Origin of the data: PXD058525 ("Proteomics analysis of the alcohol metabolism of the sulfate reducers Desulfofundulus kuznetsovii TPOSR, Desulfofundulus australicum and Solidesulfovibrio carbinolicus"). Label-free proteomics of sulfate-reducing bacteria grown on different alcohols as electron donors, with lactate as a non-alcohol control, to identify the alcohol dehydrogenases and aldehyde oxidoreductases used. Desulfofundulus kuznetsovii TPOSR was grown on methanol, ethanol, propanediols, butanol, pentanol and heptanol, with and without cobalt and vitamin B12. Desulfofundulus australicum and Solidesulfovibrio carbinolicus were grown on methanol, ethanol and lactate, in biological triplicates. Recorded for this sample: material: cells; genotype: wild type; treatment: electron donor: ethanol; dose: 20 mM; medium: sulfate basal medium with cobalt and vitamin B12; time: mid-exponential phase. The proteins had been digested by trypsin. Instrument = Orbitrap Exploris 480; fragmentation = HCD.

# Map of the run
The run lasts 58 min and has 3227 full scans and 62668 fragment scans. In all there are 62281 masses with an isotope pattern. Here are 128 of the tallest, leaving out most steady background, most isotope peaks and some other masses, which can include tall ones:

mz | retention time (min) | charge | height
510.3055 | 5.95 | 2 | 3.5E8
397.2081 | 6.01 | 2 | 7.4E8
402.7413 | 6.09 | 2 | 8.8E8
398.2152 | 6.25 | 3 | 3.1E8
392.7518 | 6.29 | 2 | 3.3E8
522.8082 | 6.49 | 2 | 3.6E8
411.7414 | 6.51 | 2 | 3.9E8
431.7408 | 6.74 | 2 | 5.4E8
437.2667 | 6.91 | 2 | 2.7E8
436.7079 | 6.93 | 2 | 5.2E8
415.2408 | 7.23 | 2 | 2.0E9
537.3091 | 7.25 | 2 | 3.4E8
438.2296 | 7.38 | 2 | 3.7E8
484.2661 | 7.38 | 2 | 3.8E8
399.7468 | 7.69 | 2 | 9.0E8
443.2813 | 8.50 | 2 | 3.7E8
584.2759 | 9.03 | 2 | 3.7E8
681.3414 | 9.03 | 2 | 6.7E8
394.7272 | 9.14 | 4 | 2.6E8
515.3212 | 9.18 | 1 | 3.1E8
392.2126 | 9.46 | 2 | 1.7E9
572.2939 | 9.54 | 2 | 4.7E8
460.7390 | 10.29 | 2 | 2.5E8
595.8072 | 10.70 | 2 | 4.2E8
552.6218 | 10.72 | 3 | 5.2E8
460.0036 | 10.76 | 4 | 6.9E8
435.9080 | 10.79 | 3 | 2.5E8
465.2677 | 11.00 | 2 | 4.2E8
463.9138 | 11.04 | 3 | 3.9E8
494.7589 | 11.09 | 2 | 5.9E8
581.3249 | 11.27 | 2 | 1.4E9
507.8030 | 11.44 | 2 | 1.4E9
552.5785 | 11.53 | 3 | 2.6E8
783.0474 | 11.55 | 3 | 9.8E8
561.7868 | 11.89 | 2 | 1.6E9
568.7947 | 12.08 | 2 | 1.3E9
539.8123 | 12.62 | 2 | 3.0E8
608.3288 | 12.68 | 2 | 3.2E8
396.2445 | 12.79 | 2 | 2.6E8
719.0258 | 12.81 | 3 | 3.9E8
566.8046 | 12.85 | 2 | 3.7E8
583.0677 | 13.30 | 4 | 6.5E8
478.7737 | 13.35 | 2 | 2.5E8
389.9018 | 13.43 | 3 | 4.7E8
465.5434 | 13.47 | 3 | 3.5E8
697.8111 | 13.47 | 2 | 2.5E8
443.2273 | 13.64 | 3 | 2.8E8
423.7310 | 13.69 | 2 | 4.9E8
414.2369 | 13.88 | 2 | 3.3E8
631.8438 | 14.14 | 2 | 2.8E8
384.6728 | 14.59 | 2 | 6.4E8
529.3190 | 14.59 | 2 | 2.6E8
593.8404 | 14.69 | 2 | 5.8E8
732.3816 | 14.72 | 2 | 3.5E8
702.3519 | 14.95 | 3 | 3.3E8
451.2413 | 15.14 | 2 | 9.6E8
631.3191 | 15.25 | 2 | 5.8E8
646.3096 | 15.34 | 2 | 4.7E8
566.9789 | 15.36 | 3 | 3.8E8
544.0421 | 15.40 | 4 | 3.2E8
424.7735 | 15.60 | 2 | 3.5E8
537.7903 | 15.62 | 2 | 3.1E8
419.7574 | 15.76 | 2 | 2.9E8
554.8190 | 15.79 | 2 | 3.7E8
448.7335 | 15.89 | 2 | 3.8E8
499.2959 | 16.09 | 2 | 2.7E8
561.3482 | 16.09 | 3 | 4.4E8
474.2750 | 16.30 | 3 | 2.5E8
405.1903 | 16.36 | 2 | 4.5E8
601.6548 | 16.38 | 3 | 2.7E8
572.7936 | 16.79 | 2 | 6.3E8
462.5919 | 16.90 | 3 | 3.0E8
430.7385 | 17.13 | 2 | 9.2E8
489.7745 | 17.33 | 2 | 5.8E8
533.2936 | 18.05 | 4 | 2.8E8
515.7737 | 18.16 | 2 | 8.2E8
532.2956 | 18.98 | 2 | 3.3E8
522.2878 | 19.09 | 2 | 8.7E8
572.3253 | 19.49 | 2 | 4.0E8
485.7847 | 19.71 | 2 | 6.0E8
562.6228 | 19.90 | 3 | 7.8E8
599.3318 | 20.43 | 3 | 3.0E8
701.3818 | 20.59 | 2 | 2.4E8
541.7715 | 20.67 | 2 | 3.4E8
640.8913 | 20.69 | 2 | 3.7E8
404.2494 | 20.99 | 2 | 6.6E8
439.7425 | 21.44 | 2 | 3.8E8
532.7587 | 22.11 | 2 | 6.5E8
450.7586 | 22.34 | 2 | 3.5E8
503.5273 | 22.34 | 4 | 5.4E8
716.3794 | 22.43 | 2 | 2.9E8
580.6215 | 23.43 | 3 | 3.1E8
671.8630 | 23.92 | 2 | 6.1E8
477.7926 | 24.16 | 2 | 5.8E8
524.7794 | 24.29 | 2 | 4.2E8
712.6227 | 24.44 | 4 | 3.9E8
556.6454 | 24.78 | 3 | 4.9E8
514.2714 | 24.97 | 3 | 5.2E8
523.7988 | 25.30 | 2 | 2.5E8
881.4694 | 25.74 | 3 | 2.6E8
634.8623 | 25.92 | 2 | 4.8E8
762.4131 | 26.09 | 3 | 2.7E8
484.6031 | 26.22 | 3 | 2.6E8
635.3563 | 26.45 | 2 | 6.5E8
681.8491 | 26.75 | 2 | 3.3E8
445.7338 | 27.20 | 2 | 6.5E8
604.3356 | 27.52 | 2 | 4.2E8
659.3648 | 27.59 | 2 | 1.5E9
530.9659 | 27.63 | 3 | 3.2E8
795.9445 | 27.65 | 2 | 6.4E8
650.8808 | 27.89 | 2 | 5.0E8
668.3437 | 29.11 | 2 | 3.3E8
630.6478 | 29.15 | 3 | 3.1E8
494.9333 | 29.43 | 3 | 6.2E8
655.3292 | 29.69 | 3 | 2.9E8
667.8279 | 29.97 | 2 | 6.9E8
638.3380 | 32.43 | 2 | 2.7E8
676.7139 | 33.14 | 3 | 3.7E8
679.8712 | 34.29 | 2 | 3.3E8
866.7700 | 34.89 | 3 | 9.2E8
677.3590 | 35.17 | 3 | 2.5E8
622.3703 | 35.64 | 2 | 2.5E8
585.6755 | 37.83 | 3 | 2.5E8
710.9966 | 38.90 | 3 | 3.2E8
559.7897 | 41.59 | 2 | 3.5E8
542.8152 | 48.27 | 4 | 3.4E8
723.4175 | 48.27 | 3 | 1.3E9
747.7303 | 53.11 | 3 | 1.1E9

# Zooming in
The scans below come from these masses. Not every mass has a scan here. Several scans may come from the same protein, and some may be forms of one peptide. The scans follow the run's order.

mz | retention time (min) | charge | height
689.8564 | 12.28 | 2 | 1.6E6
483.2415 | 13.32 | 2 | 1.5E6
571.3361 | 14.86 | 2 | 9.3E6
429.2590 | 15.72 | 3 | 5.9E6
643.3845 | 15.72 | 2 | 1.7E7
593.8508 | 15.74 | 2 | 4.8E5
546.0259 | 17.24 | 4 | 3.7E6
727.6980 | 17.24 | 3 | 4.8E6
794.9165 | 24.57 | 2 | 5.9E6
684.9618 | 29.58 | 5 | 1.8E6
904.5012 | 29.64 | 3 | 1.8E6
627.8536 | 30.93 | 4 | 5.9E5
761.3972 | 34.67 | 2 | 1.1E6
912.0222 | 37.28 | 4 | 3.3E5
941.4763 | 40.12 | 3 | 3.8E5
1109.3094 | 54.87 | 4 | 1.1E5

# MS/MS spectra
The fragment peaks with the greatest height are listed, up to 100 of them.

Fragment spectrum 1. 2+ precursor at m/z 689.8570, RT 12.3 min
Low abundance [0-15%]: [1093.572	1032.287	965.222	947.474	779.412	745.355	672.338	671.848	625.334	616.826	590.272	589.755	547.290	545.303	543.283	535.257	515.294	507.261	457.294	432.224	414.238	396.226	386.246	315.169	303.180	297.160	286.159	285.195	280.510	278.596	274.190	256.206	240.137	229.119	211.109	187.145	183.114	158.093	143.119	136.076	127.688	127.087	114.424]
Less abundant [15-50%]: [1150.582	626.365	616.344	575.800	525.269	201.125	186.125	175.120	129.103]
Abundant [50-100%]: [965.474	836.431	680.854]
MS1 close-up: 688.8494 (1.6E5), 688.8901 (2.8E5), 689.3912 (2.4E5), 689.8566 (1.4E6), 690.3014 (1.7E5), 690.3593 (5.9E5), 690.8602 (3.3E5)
Call: EVGKEGYALEQR (near certain)
Fragment matches:
ion	m/z
y1	175.120
y2	303.180
y3	432.224
y4	545.303
y5	616.344
y6	779.412
y7	836.431
y8	965.474
y9	1093.572
y9^2	547.290
y10	1150.582
y10^2	575.800
y11^2	625.334
b2	229.119
b4	414.238
b5	543.283
y1-NH3	158.093
y11-NH3^2	616.826
b2-H2O	211.109
b4-H2O	396.226
b5-H2O	525.269
b7-H2O	745.355
a2	201.125
p-H2O^2	680.854
internal-GK	186.125
internal-VGK	285.195
internal-GKE-H2O	297.160
internal-GKE	315.169
imm. Y	136.076

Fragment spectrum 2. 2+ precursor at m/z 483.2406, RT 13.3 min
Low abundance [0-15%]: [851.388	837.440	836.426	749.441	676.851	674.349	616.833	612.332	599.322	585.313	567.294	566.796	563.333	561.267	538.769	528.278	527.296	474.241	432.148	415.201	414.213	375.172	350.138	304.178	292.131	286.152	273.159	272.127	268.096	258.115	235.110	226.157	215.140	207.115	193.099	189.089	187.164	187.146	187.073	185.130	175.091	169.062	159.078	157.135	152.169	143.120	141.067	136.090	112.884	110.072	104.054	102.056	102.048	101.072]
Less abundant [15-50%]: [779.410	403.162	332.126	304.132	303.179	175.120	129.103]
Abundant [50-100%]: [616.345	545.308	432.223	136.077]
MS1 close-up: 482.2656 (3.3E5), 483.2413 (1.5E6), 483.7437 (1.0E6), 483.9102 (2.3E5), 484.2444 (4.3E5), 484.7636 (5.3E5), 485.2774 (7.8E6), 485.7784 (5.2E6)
Compared with scan 1, this peptide measures about 413.23 Da lighter. Shared peaks include scan 1's y1, y2, y3, y4, y5, y6 and y7.
Call: EGYALEQR (near certain)
Fragment matches:
ion	m/z
y1	175.120
y2	303.179
y3	432.223
y4	545.308
y4^2	273.159
y5	616.345
y6	779.410
y7	836.426
b2	187.073
b3	350.138
y2-NH3	286.152
y3-H2O	414.213
y3-NH3	415.201
y4-H2O	527.296
y4-NH3	528.278
y5-NH3	599.322
b2-H2O	169.062
b3-H2O	332.126
b4-H2O	403.162
a1	102.056
a2	159.078
p-H2O^2	474.241
internal-AL-CO	157.135
internal-AL	185.130
internal-YA-CO	207.115
internal-YA	235.110
internal-GYA	292.131
imm. Q	101.072
imm. Y	136.077

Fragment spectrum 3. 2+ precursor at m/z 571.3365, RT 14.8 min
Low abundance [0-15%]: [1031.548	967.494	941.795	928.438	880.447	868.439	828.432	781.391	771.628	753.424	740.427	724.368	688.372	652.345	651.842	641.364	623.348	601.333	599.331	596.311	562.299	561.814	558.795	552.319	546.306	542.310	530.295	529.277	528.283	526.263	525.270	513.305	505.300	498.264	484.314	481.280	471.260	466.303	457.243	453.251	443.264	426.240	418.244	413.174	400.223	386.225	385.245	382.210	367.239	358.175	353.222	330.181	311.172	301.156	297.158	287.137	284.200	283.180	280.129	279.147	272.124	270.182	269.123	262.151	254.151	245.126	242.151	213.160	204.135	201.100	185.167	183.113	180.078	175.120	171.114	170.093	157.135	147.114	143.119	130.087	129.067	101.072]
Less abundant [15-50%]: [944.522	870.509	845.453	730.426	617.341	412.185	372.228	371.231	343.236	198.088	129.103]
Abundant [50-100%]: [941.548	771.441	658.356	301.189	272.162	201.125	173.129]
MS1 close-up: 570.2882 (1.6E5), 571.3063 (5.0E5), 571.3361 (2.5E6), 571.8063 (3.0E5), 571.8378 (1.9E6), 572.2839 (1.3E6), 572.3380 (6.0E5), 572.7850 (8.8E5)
Call: TVAVIGASAAPGK (near certain)
Fragment matches:
ion	m/z
y1	147.114
y2	204.135
y3	301.189
y4	372.228
y5	443.264
y6	530.295
y7	601.333
y8	658.356
y9	771.441
y9^2	386.225
y10	870.509
y11	941.548
b2	201.125
b3	272.162
b4	371.231
b5	484.314
y1-H2O	129.103
y1-NH3	130.087
y3-H2O	283.180
y5-NH3	426.240
y9-H2O	753.424
b2-H2O	183.113
b3-H2O	254.151
b4-H2O	353.222
b5-H2O	466.303
a2	173.129
a4	343.236
internal-GA-CO	101.072
internal-GA	129.067
internal-VA-CO	143.119
internal-VA	171.114
internal-VI-CO	185.167
internal-VI	213.160
internal-IGA	242.151
internal-VAV	270.182
internal-AVI	284.200
internal-GASA	287.137
internal-AAPG	297.158

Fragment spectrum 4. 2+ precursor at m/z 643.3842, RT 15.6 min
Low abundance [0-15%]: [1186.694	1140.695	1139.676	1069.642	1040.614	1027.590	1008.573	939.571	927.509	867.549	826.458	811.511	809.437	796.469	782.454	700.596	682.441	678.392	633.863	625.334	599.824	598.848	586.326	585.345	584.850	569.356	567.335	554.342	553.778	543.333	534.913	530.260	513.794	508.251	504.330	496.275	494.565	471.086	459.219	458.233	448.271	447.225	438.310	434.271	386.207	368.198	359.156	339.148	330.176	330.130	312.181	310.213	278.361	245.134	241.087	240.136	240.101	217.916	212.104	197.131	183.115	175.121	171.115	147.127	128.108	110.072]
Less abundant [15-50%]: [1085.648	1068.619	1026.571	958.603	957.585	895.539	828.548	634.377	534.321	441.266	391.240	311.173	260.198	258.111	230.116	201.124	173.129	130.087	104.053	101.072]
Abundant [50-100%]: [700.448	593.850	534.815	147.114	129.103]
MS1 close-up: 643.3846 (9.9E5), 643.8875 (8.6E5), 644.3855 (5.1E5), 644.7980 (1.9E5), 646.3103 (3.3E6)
Call: VTQEKPVIMIK (near certain)
Fragment matches:
ion	m/z
y1	147.114
y2	260.198
y3	391.240
y4	504.330
y6	700.448
y7	828.548
y8	957.585
y9	1085.648
y9^2	543.333
y10	1186.694
y10^2	593.850
b2	201.124
b4	458.233
b5	586.326
b7	782.454
b8	895.539
b8^2	448.271
b9	1026.571
b9^2	513.794
b10	1139.676
y1-H2O	129.103
y1-NH3	130.087
y7-NH3	811.511
y8-H2O	939.571
y9-NH3	1068.619
y9-H2O^2	534.321
y9-NH3^2	534.815
y10-H2O^2	584.850
y10-NH3^2	585.345
b2-H2O	183.115
b3-H2O	311.173
b9-H2O	1008.573
a2	173.129
p-H2O^2	634.377
internal-PV	197.131
internal-TQ-H2O	212.104
internal-TQ	230.116
internal-QE-H2O	240.101
internal-IM	245.134
internal-QE	258.111
internal-PVI	310.213
internal-TQE	359.156
internal-QEK-H2O	368.198
internal-QEK	386.207
internal-KPVI	438.310
internal-PVIMI	554.342
imm. Q	101.072
imm. M	104.053

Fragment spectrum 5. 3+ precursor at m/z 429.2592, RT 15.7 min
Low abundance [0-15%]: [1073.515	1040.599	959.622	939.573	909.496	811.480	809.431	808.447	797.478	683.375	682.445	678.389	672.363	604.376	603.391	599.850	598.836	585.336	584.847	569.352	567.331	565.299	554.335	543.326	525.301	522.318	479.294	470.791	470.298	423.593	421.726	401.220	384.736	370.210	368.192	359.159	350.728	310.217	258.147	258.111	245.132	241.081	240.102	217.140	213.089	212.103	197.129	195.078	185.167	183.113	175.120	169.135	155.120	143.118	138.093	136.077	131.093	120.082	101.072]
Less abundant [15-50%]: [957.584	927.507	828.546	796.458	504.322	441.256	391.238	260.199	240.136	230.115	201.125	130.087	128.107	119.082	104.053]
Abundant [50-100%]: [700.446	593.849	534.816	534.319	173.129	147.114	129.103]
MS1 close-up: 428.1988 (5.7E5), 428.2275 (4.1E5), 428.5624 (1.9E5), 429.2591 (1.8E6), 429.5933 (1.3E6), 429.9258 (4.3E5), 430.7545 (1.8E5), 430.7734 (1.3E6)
Same neutral mass as scan 4, in a different charge state and at about the same time. Recurring here: that scan's y2, y3, y4, y6, y7, y8, y9^2 and y10^2.
Call: VTQEKPVIMIK (near certain)
Fragment matches:
ion	m/z
y1	147.114
y2	260.199
y3	391.238
y4	504.322
y5	603.391
y6	700.446
y6^2	350.728
y7	828.546
y8	957.584
y8^2	479.294
y9^2	543.326
y10^2	593.849
b2	201.125
b6	683.375
y1-H2O	129.103
y1-NH3	130.087
y8-H2O	939.573
y9-H2O^2	534.319
y9-NH3^2	534.816
y10-H2O^2	584.847
y10-NH3^2	585.336
b2-H2O	183.113
a2	173.129
internal-PV-CO	169.135
internal-PV	197.129
internal-TQ-H2O	212.103
internal-IM-CO	217.140
internal-TQ	230.115
internal-EK-H2O	240.136
internal-IM	245.132
internal-QE	258.111
internal-EK	258.147
internal-TQE	359.159
internal-PVIM	441.256
internal-PVIMI	554.335
imm. Q	101.072
imm. M	104.053

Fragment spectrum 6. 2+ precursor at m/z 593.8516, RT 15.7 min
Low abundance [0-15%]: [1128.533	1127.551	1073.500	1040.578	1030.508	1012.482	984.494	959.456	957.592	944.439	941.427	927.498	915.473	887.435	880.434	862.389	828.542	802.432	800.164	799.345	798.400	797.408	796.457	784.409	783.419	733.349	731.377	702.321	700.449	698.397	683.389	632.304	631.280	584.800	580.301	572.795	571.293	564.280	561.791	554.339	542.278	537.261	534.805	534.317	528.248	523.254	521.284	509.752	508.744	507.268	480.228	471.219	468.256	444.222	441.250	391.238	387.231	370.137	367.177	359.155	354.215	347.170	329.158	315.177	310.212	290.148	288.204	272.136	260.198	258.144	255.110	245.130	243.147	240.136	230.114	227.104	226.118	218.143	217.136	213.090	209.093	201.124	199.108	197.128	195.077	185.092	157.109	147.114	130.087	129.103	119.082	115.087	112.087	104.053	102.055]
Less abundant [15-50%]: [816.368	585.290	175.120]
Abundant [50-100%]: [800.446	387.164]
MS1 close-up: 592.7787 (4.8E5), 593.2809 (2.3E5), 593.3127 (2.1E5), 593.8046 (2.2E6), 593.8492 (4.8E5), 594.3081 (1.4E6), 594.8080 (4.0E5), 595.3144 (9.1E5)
Relative to scan 4, this peptide measures about 99.07 Da lighter. The two peak together, so the shorter may have broken off the longer in the ion source. The peaks in common include scan 4's y1, y2, y3, y6, y7 and y8. Shifted by that mass: that scan's b8 to 796.457 (b7 here), b9 to 927.498 (b8 here).
Call: TQEKPVIMIK (likely)
Fragment matches:
ion	m/z
y1	147.114
y2	260.198
y3	391.238
y6	700.449
y7	828.542
y8	957.592
b2	230.114
b3	359.155
b7	796.457
b8	927.498
b9	1040.578
y1-H2O	129.103
y1-NH3	130.087
y9-H2O^2	534.317
y9-NH3^2	534.805
b2-NH3	213.090
imm. E	102.055
imm. M	104.053

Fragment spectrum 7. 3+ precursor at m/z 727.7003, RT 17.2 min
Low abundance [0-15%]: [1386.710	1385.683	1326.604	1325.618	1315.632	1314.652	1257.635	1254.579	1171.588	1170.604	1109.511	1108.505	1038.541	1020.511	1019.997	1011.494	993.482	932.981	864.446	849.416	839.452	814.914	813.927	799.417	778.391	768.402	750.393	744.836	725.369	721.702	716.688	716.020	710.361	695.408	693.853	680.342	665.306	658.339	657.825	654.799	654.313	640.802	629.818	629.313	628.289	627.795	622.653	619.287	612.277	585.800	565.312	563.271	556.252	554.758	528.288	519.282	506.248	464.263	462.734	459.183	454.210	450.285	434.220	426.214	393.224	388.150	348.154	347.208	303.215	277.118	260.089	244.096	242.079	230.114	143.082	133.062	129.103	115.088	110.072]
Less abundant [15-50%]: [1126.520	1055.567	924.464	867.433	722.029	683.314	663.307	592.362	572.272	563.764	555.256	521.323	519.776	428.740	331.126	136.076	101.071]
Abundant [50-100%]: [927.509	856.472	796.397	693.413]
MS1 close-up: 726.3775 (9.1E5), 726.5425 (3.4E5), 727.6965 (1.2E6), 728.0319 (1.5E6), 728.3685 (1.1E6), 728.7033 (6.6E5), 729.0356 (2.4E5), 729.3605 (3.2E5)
Call: AASSHTGAIAGSDQAYTAAFRK (near certain)
Fragment matches:
ion	m/z
y2	303.215
y3	450.285
y4	521.323
y5	592.362
y6	693.413
y6^2	347.208
y7	856.472
y7^2	428.740
y8	927.509
y8^2	464.263
y9	1055.567
y9^2	528.288
y10	1170.604
y10^2	585.800
y11	1257.635
y11^2	629.313
y12	1314.652
y12^2	657.825
y13	1385.683
y16^2	813.927
y17^2	864.446
y18^2	932.981
y20^2	1019.997
y20^3	680.342
b2	143.082
b3	230.114
b5	454.210
b6	555.256
b7	612.277
b8	683.314
b9	796.397
b10	867.433
b10^2	434.220
b11	924.464
b11^2	462.734
b12	1011.494
b12^2	506.248
b13	1126.520
b13^2	563.764
b14	1254.579
b14^2	627.795
b15	1325.618
b15^2	663.307
b16^2	744.836
y1-H2O	129.103
y7-NH3	839.452
y9-NH3	1038.541
y9-H2O^2	519.282
y9-NH3^2	519.776
b8-H2O	665.306
b9-H2O	778.391
b10-H2O	849.416
b12-H2O	993.482
b13-H2O	1108.505
b13-H2O^2	554.758
b14-NH3^2	619.287
b15-H2O^2	654.313
b15-NH3^2	654.799
a2	115.088
a5	426.214
a9	768.402
p-H2O^3	721.702
p-NH3^3	722.029
internal-GSD-H2O	242.079
internal-DQ	244.096
internal-GSD	260.089
internal-SDQ	331.126
internal-GSDQ	388.150
imm. Q	101.071
imm. H	110.072
imm. Y	136.076
y11^2+i	629.818
b13-H2O+i	1109.511

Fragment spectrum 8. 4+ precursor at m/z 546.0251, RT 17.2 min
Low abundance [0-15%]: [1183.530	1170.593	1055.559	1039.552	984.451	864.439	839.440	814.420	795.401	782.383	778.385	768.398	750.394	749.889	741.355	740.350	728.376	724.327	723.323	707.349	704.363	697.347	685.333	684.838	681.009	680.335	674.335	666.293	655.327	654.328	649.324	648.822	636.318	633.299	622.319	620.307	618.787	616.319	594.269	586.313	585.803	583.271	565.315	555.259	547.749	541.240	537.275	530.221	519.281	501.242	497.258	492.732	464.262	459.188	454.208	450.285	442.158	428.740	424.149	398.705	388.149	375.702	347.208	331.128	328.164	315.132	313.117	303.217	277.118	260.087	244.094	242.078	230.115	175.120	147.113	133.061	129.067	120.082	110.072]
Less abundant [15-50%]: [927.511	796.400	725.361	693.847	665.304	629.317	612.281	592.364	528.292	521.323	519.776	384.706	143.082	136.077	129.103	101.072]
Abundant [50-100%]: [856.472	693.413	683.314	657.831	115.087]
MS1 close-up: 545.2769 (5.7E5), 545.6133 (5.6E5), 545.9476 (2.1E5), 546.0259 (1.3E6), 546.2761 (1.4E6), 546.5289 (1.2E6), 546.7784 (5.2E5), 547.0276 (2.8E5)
The same neutral mass as scan 7, in a different charge state and at about the same time. Shared peaks include scan 7's y9, y9^2, y10, y10^2, y11^2, y12^2, y17^2 and y20^3.
Call: AASSHTGAIAGSDQAYTAAFRK (near certain)
Fragment matches:
ion	m/z
y1	147.113
y2	303.217
y3	450.285
y4	521.323
y5	592.364
y6	693.413
y6^2	347.208
y7	856.472
y7^2	428.740
y8	927.511
y8^2	464.262
y9	1055.559
y9^2	528.292
y10	1170.593
y10^2	585.803
y11^2	629.317
y12^2	657.831
y14^2	749.889
y17^2	864.439
y18^3	622.319
y20^3	680.335
b2	143.082
b3	230.115
b5	454.208
b6	555.259
b7	612.281
b8	683.314
b9	796.400
b9^2	398.705
y1-H2O	129.103
y7-NH3	839.440
y9-H2O^2	519.281
y9-NH3^2	519.776
y11-H2O^2	620.307
y12-H2O^2	648.822
y12-NH3^2	649.324
y13-NH3^2	684.838
b7-H2O	594.269
b8-H2O	665.304
b9-H2O	778.385
b14-H2O^2	618.787
a2	115.087
internal-GA	129.067
internal-GSD-H2O	242.078
internal-DQ	244.094
internal-GSD	260.087
internal-SDQ-H2O	313.117
internal-DQA	315.132
internal-SDQ	331.128
internal-GSDQ	388.149
imm. Q	101.072
imm. H	110.072
imm. F	120.082
imm. Y	136.077
y13-NH3^2+i	685.333
y14^2+i	750.394

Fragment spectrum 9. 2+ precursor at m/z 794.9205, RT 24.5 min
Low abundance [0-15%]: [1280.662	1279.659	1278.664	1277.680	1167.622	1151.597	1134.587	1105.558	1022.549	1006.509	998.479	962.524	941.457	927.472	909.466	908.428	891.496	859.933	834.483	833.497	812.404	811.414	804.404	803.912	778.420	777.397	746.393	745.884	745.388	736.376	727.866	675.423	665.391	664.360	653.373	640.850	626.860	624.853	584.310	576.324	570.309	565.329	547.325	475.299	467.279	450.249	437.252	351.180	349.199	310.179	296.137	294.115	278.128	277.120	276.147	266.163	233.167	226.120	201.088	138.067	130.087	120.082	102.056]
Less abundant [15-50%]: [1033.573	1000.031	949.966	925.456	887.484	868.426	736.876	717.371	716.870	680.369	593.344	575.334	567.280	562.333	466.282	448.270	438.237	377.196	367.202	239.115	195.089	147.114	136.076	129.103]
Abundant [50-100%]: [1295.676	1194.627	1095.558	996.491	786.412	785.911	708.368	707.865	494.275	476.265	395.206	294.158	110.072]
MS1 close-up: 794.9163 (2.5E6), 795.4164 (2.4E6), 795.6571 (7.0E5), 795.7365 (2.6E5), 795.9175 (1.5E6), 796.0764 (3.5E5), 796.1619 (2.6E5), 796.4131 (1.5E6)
Call: VGHTVVANMLEAGYK (near certain)
Fragment matches:
ion	m/z
y1	147.114
y2	310.179
y3	367.202
y4	438.237
y5	567.280
y6	680.369
y7	811.414
y8	925.456
y9	996.491
y10	1095.558
y11	1194.627
y12	1295.676
y13^2	716.870
y14^2	745.388
b3	294.158
b4	395.206
b5	494.275
b6	593.344
b8	778.420
b9	909.466
b10	1022.549
b11	1151.597
b13	1279.659
y1-NH3	130.087
y8-NH3	908.428
y13-H2O^2	707.865
y14-H2O^2	736.376
y14-NH3^2	736.876
b3-H2O	276.147
b4-H2O	377.196
b5-H2O	476.265
b6-H2O	575.334
a2	129.103
a3	266.163
a5	466.282
p-H2O^2	785.911
p-NH3^2	786.412
internal-GH	195.089
internal-EA	201.088
internal-HT	239.115
internal-GHT-H2O	278.128
internal-GHT	296.137
internal-HTVV	437.252
imm. E	102.056
imm. H	110.072
imm. Y	136.076
y13-H2O^2+i	708.368
y13^2+i	717.371
y14^2+i	745.884
b13+i	1280.662

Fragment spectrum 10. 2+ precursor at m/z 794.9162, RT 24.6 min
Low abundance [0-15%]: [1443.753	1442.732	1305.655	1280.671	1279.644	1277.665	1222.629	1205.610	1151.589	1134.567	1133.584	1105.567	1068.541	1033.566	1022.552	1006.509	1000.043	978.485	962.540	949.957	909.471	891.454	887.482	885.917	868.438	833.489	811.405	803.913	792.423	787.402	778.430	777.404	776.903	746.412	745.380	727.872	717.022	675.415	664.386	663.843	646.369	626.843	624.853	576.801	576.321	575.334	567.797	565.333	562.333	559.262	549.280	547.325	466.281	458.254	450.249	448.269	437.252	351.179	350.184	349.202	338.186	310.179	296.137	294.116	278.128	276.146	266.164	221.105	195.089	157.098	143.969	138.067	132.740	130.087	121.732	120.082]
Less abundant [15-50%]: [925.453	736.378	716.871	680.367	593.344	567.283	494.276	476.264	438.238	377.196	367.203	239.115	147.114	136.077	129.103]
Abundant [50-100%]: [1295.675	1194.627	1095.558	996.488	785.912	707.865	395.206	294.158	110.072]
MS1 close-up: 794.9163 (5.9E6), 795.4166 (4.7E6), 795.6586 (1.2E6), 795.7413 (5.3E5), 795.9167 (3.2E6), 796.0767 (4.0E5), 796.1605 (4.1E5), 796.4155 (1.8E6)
The same precursor as scan 9 and at about the same time. Shared peaks include that scan's y7, y8, y9, y10, y11, y12, y13^2 and y14^2.
Call: VGHTVVANMLEAGYK (near certain)
Fragment matches:
ion	m/z
y1	147.114
y2	310.179
y3	367.203
y4	438.238
y5	567.283
y6	680.367
y7	811.405
y8	925.453
y9	996.488
y10	1095.558
y11	1194.627
y12	1295.675
y13^2	716.871
y14^2	745.380
b2	157.098
b3	294.158
b4	395.206
b5	494.276
b6	593.344
b7	664.386
b8	778.430
b9	909.471
b10	1022.552
b11	1151.589
b12	1222.629
b13	1279.644
b14	1442.732
y1-NH3	130.087
y9-H2O	978.485
y12-H2O	1277.665
y13-H2O^2	707.865
y14-H2O^2	736.378
b3-H2O	276.146
b4-H2O	377.196
b5-H2O	476.264
b6-H2O	575.334
b7-H2O	646.369
b9-H2O	891.454
b11-H2O	1133.584
b11-NH3	1134.567
b12-NH3	1205.610
a2	129.103
a3	266.164
a5	466.281
p-H2O^2	785.912
internal-GH	195.089
internal-HT-H2O	221.105
internal-HT	239.115
internal-GHT-H2O	278.128
internal-GHT	296.137
internal-HTV	338.186
internal-HTVV	437.252
imm. H	110.072
imm. Y	136.077

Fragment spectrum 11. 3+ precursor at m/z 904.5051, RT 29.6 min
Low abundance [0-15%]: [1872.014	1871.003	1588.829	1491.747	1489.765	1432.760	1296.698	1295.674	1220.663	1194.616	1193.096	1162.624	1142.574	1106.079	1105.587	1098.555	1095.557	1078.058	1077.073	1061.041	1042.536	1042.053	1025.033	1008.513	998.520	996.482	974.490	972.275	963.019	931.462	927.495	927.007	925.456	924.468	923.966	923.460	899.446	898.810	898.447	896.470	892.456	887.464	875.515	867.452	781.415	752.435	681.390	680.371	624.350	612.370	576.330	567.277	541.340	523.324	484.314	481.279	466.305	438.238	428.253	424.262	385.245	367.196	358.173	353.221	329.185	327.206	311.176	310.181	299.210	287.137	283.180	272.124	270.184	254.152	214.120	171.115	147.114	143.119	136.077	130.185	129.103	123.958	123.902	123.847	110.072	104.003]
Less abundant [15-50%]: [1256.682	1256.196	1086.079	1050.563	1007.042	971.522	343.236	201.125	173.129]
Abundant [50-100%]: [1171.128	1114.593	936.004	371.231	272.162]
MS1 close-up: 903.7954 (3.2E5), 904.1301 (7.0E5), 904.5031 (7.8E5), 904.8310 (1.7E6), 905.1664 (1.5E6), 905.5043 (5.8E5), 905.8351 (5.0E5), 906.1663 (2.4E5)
Relative to scan 9, the neutral mass is about 1122.67 Da heavier. The peaks in common include scan 9's y4, y5, y6, y8, y9, y10, y11 and y12.
Call: TVAVIGASAAPGKVGHTVVANMLEAGYK (very likely)
Fragment matches:
ion	m/z
y1	147.114
y2	310.181
y3	367.196
y4	438.238
y5	567.277
y6	680.371
y8	925.456
y9	996.482
y10	1095.557
y11	1194.616
y12	1295.674
y13	1432.760
y14	1489.765
y15	1588.829
y17^2	887.464
y18	1871.003
y18^2	936.004
y19^2	971.522
y20^2	1007.042
y21^2	1050.563
y22^2	1086.079
y23^2	1114.593
y24^2	1171.128
y25^2	1220.663
y26^2	1256.196
b2	201.125
b3	272.162
b4	371.231
b5	484.314
b6	541.340
b7	612.370
y1-H2O	129.103
y18-H2O^2	927.007
y18-NH3^2	927.495
y19-NH3^2	963.019
y20-NH3^2	998.520
y21-NH3^2	1042.053
y22-H2O^2	1077.073
y23-H2O^2	1105.587
y23-NH3^2	1106.079
y24-NH3^2	1162.624
y27-H2O^2	1296.698
b3-H2O	254.152
b4-H2O	353.221
b5-H2O	466.305
b6-H2O	523.324
b8-H2O	681.390
b9-H2O	752.435
a2	173.129
a4	343.236
p-NH3^3	898.810
internal-VA-CO	143.119
internal-VA	171.115
internal-VAV	270.184
internal-PGK	283.180
internal-GASA	287.137
internal-IGAS	329.185
internal-PGKVGH	576.330
imm. H	110.072
imm. Y	136.077
y18+i	1872.014

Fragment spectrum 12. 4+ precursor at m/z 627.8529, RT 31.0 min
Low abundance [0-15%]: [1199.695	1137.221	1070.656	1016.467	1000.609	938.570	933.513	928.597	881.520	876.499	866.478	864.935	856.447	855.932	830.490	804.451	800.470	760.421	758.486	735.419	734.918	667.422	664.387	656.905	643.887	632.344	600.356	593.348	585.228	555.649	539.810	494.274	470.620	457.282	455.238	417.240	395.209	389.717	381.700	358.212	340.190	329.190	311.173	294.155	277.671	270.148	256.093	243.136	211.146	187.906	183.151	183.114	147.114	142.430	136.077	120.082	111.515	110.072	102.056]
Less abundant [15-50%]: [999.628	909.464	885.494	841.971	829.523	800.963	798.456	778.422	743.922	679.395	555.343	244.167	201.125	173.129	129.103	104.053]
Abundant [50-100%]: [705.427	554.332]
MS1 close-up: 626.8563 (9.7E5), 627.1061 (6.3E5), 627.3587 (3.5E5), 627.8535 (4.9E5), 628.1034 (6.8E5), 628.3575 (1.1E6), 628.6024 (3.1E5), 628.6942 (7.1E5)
Relative to scan 9, the neutral mass is about 919.56 Da heavier. Shared peaks include that scan's b3, b4, b5, b6, b8, b9 and y1.
Call: VGHTVVANMLEAGYKGTLIPVNPK (near certain)
Fragment matches:
ion	m/z
y1	147.114
y2	244.167
y3	358.212
y4	457.282
y5	554.332
y5^2	277.671
y6	667.422
y9	938.570
y12^2	643.887
y13^2	679.395
y14^2	743.922
y15^2	800.470
b3	294.155
b4	395.209
b5	494.274
b6	593.348
b7	664.387
b8	778.422
b8^2	389.717
b9	909.464
b9^2	455.238
b17^2	864.935
y14-H2O^2	734.918
y14-NH3^2	735.419
b8-H2O	760.421
b17-H2O^2	855.932
b17-NH3^2	856.447
a2	129.103
internal-TV-CO	173.129
internal-TV-H2O	183.114
internal-IP-CO	183.151
internal-TV	201.125
internal-IP	211.146
internal-LE	243.136
internal-PVN	311.173
imm. E	102.056
imm. M	104.053
imm. H	110.072
imm. Y	136.077

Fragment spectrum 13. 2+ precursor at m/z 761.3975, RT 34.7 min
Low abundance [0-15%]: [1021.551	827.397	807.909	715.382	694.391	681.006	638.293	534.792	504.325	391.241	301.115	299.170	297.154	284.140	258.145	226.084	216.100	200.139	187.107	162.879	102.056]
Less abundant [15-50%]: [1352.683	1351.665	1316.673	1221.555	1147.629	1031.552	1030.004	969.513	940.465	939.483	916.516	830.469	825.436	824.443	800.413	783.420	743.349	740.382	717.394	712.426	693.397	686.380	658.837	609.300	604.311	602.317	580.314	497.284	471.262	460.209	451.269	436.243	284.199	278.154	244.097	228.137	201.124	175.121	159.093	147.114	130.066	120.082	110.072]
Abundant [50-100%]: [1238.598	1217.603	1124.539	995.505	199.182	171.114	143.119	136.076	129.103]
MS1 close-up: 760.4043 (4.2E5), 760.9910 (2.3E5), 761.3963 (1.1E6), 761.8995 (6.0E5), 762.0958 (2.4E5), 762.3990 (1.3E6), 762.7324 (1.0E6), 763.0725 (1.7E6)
Call: AVINEGNMLEYLR (near certain)
Fragment matches:
ion	m/z
y1	175.121
y3	451.269
y4	580.314
y5	693.397
y6	824.443
y8	995.505
y9	1124.539
y10	1238.598
y11	1351.665
b2	171.114
b3	284.199
y10-NH3	1221.555
a2	143.119
internal-NEG	301.115
imm. E	102.056
imm. Y	136.076

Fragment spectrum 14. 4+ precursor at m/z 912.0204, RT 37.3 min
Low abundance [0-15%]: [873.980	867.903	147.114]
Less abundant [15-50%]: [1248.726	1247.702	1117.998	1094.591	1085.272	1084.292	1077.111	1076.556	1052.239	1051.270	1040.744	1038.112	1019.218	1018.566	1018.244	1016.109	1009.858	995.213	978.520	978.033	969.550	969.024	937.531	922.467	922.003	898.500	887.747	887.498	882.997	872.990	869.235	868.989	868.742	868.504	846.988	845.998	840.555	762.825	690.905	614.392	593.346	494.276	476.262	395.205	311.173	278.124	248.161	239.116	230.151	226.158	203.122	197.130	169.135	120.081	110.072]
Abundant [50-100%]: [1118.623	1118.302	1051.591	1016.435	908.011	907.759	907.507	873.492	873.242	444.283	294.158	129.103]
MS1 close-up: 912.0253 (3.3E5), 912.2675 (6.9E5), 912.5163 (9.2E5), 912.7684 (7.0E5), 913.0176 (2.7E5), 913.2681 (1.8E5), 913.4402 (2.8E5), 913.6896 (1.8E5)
Against scan 12, the neutral mass is about 1136.67 Da heavier. Shared peaks include scan 12's b3, b4, b5, b6 and y1. Shifted by that mass, divided by the ion's charge: that scan's y5^2 to 845.998 (y16^2 here).
Call: VGHTVVANMLEAGYKGTLIPVNPKADEILGLPVTK (very likely)
Fragment matches:
ion	m/z
y1	147.114
y2	248.161
y4	444.283
y6	614.392
y8	840.555
y13^2	690.905
y16^2	845.998
y20^2	1038.112
y24^2	1247.702
y29^3	1018.244
y30^3	1051.270
y31^3	1084.292
y33^4	872.990
b3	294.158
b4	395.205
b5	494.276
b6	593.346
b19^2	978.033
y2-H2O	230.151
b5-H2O	476.262
b19-H2O^2	969.024
a2	129.103
p-H2O^4	907.507
p-NH3^4	907.759
internal-PVN	311.173
imm. H	110.072
y33^4+i	873.242
y33^4+2i	873.492
p-NH3^4+i	908.011

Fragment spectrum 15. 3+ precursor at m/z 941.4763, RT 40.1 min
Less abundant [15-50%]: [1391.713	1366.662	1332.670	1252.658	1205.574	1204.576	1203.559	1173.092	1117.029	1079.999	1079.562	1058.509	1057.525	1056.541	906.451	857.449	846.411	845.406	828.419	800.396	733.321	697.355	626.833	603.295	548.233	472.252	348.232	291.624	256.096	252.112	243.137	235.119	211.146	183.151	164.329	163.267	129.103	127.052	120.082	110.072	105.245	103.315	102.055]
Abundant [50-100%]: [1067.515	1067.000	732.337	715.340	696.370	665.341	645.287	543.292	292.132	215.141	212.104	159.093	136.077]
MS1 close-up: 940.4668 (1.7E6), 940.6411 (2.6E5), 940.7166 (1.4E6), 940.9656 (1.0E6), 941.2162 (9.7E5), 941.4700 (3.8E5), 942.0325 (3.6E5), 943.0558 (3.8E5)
Call: M(ox)KEFLPPYASLYNPVDLIGDAPAER (very likely)
Fragment matches:
ion	m/z
y4	472.252
y5	543.292
y7	715.340
y8	828.419
y10	1056.541
y12	1252.658
y12^2	626.833
y20^2	1079.562
b5	665.341
imm. E	102.055
imm. F	120.082
imm. Y	136.077

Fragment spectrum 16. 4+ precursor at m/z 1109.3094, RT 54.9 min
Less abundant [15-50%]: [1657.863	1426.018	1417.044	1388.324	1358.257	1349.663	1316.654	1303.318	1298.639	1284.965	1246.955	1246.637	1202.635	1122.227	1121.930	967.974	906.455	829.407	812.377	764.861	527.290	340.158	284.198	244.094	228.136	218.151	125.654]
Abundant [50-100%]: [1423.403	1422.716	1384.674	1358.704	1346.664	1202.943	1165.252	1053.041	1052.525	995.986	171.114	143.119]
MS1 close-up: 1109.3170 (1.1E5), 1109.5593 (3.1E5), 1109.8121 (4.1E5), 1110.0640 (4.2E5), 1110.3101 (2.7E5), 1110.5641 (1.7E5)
Call: AVINEGNMLEYLRTDPNTSVILGYIENVEHGADFIEQAAK (toss-up)
Fragment matches:
ion	m/z
y2	218.151
y15^2	829.407
y18^2	995.986
y19^2	1052.525
y32^3	1202.635
y35^3	1303.318
b2	171.114
b3	284.198
b5	527.290
y25-NH3^2	1349.663
b8-NH3	812.377
a2	143.119
internal-GAD	244.094

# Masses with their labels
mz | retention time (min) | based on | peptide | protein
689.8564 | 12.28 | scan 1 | EVGKEGYALEQR | Acyl-CoA synthetase (A0A4P6HLJ4)
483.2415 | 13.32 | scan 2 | EGYALEQR | Acyl-CoA synthetase (A0A4P6HLJ4)
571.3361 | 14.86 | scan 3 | TVAVIGASAAPGK | Acyl-CoA synthetase (A0A4P6HLJ4)
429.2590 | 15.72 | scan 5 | VTQEKPVIMIK | Acyl-CoA synthetase (A0A4P6HLJ4)
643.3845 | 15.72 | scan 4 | VTQEKPVIMIK | Acyl-CoA synthetase (A0A4P6HLJ4)
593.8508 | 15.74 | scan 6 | TQEKPVIMIK (uncertain) | Acyl-CoA synthetase (A0A4P6HLJ4), if the peptide is right
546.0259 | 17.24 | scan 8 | AASSHTGAIAGSDQAYTAAFRK | Acyl-CoA synthetase (A0A4P6HLJ4)
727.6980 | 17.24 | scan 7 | AASSHTGAIAGSDQAYTAAFRK | Acyl-CoA synthetase (A0A4P6HLJ4)
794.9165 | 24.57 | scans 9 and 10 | VGHTVVANMLEAGYK | Acyl-CoA synthetase (A0A4P6HLJ4)
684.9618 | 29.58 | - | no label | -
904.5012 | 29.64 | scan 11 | TVAVIGASAAPGKVGHTVVANMLEAGYK | Acyl-CoA synthetase (A0A4P6HLJ4)
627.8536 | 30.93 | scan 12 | VGHTVVANMLEAGYKGTLIPVNPK | Acyl-CoA synthetase (A0A4P6HLJ4)
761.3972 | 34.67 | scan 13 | AVINEGNMLEYLR | Acyl-CoA synthetase (A0A4P6HLJ4)
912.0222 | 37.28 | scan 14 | VGHTVVANMLEAGYKGTLIPVNPKADEILGLPVTK | Acyl-CoA synthetase (A0A4P6HLJ4)
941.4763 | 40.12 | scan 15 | M(ox)KEFLPPYASLYNPVDLIGDAPAER | Acyl-CoA synthetase (A0A4P6HLJ4)
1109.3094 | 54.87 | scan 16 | AVINEGNMLEYLRTDPNTSVILGYIENVEHGADFIEQAAK (uncertain) | Acyl-CoA synthetase (A0A4P6HLJ4), if the peptide is right

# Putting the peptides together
- Scans 1, 2, 3, 4, 5, 7, 8, 9, 10, 11, 12, 13, 14 and 15: 11 peptides of Acyl-CoA synthetase (C3Y92_09500, A0A4P6HLJ4, Solidesulfovibrio carbinolicus). These scans cover residues 15-62, 107-118, 193-205, 233-243, 253-274 and 339-363 of its 701 residues. Scans 6 and 16 may belong here too.